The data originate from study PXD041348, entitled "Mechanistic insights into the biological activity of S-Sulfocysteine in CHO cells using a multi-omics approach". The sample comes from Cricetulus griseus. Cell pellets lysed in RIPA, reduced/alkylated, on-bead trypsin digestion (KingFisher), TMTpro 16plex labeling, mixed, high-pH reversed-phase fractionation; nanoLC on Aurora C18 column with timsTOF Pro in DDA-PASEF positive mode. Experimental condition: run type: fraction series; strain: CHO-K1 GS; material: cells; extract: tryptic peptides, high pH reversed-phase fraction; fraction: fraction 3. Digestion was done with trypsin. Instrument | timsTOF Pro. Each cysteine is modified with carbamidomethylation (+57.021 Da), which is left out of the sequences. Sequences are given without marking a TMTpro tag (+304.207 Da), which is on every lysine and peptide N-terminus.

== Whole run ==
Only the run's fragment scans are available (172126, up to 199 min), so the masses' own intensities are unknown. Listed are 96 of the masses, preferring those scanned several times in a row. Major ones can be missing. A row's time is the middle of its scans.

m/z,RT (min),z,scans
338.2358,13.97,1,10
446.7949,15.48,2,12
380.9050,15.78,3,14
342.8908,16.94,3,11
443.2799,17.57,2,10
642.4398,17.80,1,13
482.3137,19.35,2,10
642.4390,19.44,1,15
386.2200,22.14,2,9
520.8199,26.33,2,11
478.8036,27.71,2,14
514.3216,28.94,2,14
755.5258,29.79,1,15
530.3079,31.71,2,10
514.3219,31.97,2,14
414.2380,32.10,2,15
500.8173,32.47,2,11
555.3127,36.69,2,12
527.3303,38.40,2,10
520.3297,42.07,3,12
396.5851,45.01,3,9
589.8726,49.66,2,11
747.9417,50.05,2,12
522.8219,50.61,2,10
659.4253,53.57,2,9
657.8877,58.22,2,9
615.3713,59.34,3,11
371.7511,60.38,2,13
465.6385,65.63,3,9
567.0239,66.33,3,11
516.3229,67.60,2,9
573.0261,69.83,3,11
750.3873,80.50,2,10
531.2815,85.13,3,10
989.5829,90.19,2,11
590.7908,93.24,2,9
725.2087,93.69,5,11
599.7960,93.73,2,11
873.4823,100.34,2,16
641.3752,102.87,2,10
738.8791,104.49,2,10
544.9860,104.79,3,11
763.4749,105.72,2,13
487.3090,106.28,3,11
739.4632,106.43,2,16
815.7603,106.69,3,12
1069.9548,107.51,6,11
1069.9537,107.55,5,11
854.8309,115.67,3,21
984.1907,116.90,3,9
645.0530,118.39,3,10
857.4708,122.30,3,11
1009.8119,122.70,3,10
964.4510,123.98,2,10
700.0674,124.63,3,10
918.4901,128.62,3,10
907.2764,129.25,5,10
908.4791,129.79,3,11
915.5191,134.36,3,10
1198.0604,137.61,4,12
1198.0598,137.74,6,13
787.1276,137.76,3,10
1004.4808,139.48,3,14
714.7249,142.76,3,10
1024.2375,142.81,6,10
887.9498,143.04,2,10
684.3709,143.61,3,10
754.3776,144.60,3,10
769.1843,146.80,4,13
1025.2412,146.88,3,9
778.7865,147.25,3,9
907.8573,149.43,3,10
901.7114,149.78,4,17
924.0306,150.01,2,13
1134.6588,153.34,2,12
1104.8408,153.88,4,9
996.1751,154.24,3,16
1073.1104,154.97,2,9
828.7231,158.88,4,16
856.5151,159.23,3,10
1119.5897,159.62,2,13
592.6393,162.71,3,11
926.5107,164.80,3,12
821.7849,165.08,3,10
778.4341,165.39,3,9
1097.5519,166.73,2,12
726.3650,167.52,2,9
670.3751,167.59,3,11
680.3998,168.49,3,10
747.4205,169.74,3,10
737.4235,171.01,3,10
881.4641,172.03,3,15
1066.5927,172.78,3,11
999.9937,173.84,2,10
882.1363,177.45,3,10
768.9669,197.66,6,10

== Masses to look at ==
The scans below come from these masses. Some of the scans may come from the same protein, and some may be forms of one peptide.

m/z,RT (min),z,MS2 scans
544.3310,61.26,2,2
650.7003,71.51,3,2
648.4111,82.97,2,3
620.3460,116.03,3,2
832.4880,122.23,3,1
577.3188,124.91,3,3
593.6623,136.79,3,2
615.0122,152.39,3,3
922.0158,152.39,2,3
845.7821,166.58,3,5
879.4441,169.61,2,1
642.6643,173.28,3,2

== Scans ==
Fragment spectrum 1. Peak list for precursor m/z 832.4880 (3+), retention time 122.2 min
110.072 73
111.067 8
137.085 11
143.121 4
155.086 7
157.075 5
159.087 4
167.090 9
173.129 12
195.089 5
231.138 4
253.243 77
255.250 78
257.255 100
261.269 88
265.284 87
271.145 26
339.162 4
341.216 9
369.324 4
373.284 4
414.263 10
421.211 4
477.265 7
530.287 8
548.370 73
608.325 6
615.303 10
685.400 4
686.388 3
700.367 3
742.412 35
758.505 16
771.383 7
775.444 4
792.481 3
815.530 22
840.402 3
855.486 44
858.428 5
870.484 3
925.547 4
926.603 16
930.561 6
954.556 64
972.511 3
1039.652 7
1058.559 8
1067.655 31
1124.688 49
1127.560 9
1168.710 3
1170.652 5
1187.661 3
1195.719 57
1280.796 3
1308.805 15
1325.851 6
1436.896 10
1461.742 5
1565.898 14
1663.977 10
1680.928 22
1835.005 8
Possible sequences: {"AATHGLVLGALQEDGPLPK": "secure"}
Source protein: Putative UPF0420 protein C16orf58 like protein (Rusf1, A0A061IGM1)
Identified fragments:
- imm H, 110.072
- HG internal, 195.089
- VLGA internal, 341.216
- y2+, 548.370
- b4+, 685.400
- y10++, 686.388
- b5+, 742.412
- y4+, 758.505
- y5+, 815.530
- b6+, 855.486
- y6+, 930.561
- b7+, 954.556
- b8+, 1067.655
- b9+, 1124.688
- y8-NH3+, 1170.652
- y8+, 1187.661
- b10+, 1195.719
- a11+, 1280.796
- b11+, 1308.805
- b13+, 1565.898
- b14+, 1680.928
- b16+, 1835.005

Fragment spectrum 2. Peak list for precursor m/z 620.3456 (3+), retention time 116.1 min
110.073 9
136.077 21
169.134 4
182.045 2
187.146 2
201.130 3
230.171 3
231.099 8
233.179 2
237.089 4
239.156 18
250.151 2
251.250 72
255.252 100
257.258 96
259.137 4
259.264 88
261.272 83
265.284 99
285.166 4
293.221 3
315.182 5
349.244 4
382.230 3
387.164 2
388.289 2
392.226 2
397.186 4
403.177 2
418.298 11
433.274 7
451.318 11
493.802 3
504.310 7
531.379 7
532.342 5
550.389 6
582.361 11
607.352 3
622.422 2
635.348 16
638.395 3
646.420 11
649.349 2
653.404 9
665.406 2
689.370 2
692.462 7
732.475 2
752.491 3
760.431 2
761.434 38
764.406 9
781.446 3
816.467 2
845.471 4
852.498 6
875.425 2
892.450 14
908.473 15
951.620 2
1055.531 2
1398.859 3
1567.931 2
Possible sequences: {"LIDDM[Oxidation]VAQAMK": "probable"}
Source protein: Isocitrate dehydrogenase [NADP] (Idh1, G3HU51)
Identified fragments:
- b1+, 418.298
- y1+, 451.318
- b2+, 531.379
- y2+, 582.361
- b3+, 646.420
- y3+, 653.404
- b4+, 761.434
- y4+, 781.446
- y5+, 852.498
- b5+, 908.473

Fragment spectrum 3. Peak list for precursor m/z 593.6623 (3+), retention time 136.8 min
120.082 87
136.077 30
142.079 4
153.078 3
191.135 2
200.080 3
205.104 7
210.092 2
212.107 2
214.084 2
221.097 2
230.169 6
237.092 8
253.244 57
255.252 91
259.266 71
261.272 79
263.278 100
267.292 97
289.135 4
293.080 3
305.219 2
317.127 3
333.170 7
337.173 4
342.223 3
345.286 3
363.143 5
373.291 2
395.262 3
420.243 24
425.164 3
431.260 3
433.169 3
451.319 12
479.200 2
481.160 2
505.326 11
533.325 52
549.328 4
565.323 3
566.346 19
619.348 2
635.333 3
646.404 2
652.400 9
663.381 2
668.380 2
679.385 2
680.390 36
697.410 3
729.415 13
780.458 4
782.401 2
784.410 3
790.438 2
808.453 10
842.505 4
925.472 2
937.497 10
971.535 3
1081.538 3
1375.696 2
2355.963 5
Possible sequences: {"DIFQEIYDK": "secure"}
Source protein: Isocitrate dehydrogenase [NADP] (Idh1, G3HU51)
Identified fragments:
- imm F, 120.082
- imm Y, 136.077
- b1+, 420.243
- y1+, 451.319
- a2+, 505.326
- b2+, 533.325
- y2-NH3+, 549.328
- y2+, 566.346
- a3+, 652.400
- b3+, 680.390
- y3+, 729.415
- a4+, 780.458
- b4-H2O+, 790.438
- b4+, 808.453
- y4+, 842.505
- b5+, 937.497
- y5+, 971.535

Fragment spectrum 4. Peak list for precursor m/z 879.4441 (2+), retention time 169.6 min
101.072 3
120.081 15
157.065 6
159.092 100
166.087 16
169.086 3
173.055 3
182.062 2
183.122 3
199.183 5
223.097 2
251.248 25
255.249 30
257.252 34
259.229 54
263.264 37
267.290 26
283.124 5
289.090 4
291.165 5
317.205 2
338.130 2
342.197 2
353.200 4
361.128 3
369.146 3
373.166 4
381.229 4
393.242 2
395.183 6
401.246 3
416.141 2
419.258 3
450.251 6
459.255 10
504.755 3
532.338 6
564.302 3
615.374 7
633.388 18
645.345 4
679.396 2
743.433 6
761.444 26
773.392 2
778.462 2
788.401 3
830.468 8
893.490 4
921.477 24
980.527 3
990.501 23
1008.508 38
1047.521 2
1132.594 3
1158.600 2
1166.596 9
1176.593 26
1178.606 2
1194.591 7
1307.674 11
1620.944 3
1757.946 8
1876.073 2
Possible sequences: {"NLTQCSWLLDGF": "secure"}
Source protein: GTP:AMP phosphotransferase AK3, mitochondrial (Ak3, G3HS21)
Identified fragments:
- imm Q, 101.072
- imm F, 120.081
- imm W, 159.092
- y1+, 166.087
- DG internal, 173.055
- y3+, 338.130
- b1+, 419.258
- b2+, 532.338
- y5+, 564.302
- b3-H2O+, 615.374
- b3+, 633.388
- b4-H2O+, 743.433
- b4+, 761.444
- b5+, 921.477
- b6-H2O+, 990.501
- b6+, 1008.508
- a7+, 1166.596
- b7-H2O+, 1176.593
- b7+, 1194.591
- b8+, 1307.674

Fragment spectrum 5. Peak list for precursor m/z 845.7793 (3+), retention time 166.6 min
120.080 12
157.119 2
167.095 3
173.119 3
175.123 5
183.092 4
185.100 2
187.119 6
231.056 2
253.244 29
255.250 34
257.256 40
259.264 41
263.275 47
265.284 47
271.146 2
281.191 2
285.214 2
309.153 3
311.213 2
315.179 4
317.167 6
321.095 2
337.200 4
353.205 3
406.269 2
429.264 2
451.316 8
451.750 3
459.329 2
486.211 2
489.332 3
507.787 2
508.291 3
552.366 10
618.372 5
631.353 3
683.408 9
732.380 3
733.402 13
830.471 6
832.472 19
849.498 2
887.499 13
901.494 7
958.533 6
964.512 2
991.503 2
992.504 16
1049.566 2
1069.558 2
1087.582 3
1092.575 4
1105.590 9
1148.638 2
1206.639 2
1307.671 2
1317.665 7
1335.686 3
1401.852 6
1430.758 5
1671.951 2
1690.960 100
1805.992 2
Possible sequences: {"ALEDVCIETIEAGFMTK": "secure"}
Source protein: Isocitrate dehydrogenase [NADP] (Idh1, G3HU51)
Identified fragments:
- imm F, 120.080
- y1+, 451.316
- b2+, 489.332
- y2+, 552.366
- b3+, 618.372
- y3+, 683.408
- b4+, 733.402
- y4+, 830.471
- b5+, 832.472
- y5+, 887.499
- y6+, 958.533
- a6+, 964.512
- b6+, 992.504
- y7-H2O+, 1069.558
- y7+, 1087.582
- b7+, 1105.590
- b9-H2O+, 1317.665
- b9+, 1335.686
- y10+, 1430.758

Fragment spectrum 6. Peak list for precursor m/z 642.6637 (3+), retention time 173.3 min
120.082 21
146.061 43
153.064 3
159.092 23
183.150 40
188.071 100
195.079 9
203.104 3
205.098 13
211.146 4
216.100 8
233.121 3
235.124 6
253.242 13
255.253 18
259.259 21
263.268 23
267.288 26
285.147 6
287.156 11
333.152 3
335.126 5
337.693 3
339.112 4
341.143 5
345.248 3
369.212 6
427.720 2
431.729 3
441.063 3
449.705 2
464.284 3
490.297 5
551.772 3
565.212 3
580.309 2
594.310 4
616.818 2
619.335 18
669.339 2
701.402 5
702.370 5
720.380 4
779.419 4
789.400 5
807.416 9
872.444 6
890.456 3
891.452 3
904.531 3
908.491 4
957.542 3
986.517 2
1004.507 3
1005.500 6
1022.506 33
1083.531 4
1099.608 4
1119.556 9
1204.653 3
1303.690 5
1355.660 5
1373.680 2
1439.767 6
Possible sequences: {"GQETSTNPIASIFAW": "probable"}
Source protein: Isocitrate dehydrogenase [NADP] (Idh1, G3HU51)
Identified fragments:
- imm F, 120.082
- imm W, 159.092
- y1+, 205.098
- PIAS internal, 369.212
- b2+, 490.297
- b3+, 619.335
- b4-H2O+, 702.370
- b4+, 720.380
- a5+, 779.419
- b5-H2O+, 789.400
- b5+, 807.416
- b6-H2O+, 890.456
- b6-NH3+, 891.452
- b7-H2O+, 1004.507
- b7-NH3+, 1005.500
- b7+, 1022.506
- b8+, 1119.556
- b10+, 1303.690
- b11-NH3+, 1373.680

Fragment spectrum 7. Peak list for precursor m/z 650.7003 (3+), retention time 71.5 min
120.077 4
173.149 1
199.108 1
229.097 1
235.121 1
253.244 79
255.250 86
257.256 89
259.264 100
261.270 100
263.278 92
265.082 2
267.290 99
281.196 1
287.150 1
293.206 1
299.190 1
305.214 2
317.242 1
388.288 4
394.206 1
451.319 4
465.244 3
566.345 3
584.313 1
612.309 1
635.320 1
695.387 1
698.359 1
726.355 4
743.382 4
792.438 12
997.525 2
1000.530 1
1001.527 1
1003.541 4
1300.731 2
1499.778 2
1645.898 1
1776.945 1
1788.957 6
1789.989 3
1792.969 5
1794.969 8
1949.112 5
Possible sequences: {"CFLSLLENMSK": "uncertain", "SAHRGGPQRDAVPAAR": "outside chance"}
The evidence is split between these peptides.
Source protein: Phosphodiesterase (I79_004117, G3H1T4), if the peptide is right
Identified fragments, assuming the first:
- cleaved tag, 305.214
- y1+, 451.319
- b1+, 465.244
- a2+, 584.313
- b2+, 612.309
- b10+, 1499.778

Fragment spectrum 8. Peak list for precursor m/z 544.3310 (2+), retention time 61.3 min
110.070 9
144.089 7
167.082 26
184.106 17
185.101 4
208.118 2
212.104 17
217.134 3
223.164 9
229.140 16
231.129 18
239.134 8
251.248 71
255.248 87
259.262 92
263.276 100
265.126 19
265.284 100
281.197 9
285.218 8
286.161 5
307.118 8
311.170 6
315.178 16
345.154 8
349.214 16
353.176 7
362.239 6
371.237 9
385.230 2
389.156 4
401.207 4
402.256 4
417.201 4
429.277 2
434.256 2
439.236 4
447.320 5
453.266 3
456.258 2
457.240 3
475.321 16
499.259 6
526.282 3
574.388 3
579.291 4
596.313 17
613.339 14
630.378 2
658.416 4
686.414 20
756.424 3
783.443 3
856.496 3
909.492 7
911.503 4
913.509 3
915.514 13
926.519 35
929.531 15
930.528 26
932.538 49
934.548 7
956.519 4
Possible sequences: {"GLPNVQR": "probable"}
Source protein: Isocitrate dehydrogenase [NADP] (Idh1, G3HU51)
Identified fragments:
- b1+, 362.239
- a2+, 447.320
- b2+, 475.321
- y4-NH3+, 499.259
- y5-NH3+, 596.313
- y5+, 613.339
- a4+, 658.416
- b4+, 686.414

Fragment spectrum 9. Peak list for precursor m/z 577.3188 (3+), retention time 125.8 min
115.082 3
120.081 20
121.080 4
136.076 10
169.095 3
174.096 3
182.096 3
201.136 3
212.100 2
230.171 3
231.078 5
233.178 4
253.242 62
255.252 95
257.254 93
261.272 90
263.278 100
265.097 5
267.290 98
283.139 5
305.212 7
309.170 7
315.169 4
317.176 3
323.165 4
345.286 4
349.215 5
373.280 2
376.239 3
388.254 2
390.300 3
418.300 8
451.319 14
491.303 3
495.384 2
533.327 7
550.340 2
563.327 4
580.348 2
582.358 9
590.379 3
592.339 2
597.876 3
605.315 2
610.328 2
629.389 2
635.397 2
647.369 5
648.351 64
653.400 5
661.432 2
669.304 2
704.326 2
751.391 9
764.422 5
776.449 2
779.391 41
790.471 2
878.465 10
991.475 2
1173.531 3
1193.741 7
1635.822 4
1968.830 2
Compared with scan 2, the neutral mass is about 129.08 Da lighter. Recurring here: that scan's b1+, y1+, y2+ and y3+. Shifted by that mass: that scan's b5+ to 779.391 (b4+ here).
Possible sequences: {"IDDMVAQAMK": "secure"}
Source protein: Isocitrate dehydrogenase [NADP] (Idh1, G3HU51)
Identified fragments:
- cleaved tag, 305.212
- a1+, 390.300
- b1+, 418.300
- y1+, 451.319
- b2+, 533.327
- y2+, 582.358
- b3+, 648.351
- y3+, 653.400
- y4-NH3+, 764.422
- b4+, 779.391
- b5+, 878.465

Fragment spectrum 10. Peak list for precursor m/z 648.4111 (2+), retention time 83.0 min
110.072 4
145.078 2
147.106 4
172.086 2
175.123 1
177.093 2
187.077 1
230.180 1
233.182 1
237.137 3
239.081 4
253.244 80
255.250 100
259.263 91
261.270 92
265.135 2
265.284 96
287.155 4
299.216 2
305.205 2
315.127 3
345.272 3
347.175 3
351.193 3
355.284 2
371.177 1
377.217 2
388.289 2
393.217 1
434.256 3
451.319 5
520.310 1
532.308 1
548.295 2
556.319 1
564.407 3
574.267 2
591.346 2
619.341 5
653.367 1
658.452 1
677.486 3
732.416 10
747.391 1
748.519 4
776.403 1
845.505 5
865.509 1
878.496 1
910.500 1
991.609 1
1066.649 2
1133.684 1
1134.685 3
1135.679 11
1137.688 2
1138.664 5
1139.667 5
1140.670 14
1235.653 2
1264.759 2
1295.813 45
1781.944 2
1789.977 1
Possible sequences: {"EGGALIK": "uncertain"}
Source protein: LOW QUALITY PROTEIN: chromodomain-helicase-DNA-binding protein 3 isoform X2 (Chd3, A0A9J7H1B8), if the peptide is right
Identified fragments:
- b1+, 434.256
- y1+, 451.319
- a3+, 520.310
- b3+, 548.295
- y2+, 564.407
- b4+, 619.341
- y3+, 677.486
- b5+, 732.416
- y4+, 748.519
- b6+, 845.505
- p+, 1295.813

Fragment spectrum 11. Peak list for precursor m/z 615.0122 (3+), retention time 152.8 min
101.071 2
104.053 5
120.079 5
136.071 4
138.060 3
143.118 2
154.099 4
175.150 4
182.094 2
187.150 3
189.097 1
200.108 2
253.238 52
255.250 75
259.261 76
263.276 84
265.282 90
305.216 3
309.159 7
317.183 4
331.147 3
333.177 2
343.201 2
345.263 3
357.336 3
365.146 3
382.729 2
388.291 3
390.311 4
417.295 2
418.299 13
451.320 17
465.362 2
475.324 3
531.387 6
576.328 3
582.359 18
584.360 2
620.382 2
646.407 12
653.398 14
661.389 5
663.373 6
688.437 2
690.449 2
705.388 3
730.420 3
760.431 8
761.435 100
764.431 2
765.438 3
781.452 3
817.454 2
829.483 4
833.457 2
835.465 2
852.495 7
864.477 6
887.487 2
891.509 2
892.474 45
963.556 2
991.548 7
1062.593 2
Compared with scan 2, this peptide measures about 16.00 Da lighter. Recurring here: scan 2's b2+, b3+, b4+, y1+, y2+, y3+, y4+ and y5+. Moved by the same mass: scan 2's b5+ to 892.474.
Possible sequences: {"LIDDMVAQAMK": "secure"}
Source protein: Isocitrate dehydrogenase [NADP] (Idh1, G3HU51)
Identified fragments:
- imm Q, 101.071
- imm M, 104.053
- cleaved tag, 305.216
- a1+, 390.311
- b1+, 418.299
- y1+, 451.320
- b2+, 531.387
- y2+, 582.359
- b3+, 646.407
- y3+, 653.398
- b4+, 761.435
- y4-NH3+, 764.431
- y4+, 781.452
- y5-NH3+, 835.465
- y5+, 852.495
- a5+, 864.477
- b5+, 892.474
- a6+, 963.556
- b6+, 991.548
- b7+, 1062.593

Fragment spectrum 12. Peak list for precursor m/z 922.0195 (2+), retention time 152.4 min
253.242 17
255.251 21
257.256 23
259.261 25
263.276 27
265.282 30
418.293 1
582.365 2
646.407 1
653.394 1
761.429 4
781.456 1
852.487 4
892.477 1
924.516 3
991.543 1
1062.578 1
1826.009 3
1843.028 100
The same neutral mass as scan 11, at another charge and at about the same time. Shared peaks include scan 11's b4+, b5+, b6+, b7+, y2+, y3+, y4+ and y5+.
Possible sequences: {"LIDDMVAQAMK": "probable"}
Source protein: Isocitrate dehydrogenase [NADP] (Idh1, G3HU51)
Identified fragments:
- b1+, 418.293
- y2+, 582.365
- b3+, 646.407
- y3+, 653.394
- b4+, 761.429
- y4+, 781.456
- y5+, 852.487
- b5+, 892.477
- b6+, 991.543
- b7+, 1062.578
- p+, 1843.028

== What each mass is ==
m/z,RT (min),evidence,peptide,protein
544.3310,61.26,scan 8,GLPNVQR,Idh1
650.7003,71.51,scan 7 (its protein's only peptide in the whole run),CFLSLLENMSK (only a guess),"Phosphodiesterase (G3H1T4), if the peptide is right (rests on one peptide)"
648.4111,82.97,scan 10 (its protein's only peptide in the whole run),EGGALIK (uncertain),"Chd3, if the peptide is right (rests on one peptide)"
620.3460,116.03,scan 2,LIDDM[Oxidation]VAQAMK,Idh1
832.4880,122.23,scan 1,AATHGLVLGALQEDGPLPK,Rusf1
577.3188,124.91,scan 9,IDDMVAQAMK,Idh1
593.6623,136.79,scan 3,DIFQEIYDK,Idh1
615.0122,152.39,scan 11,LIDDMVAQAMK,Idh1
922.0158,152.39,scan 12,LIDDMVAQAMK,Idh1
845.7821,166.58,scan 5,ALEDVCIETIEAGFMTK,Idh1
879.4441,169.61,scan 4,NLTQCSWLLDGF,Ak3
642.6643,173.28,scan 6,GQETSTNPIASIFAW,Idh1

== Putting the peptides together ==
- Scans 2, 3, 5, 6, 8, 9, 11 and 12: 6 peptides of Isocitrate dehydrogenase [NADP] (Idh1, G3HU51). These scans cover residues 225-233, 250-260, 322-336, 358-374 and 382-388 of its 414 residues.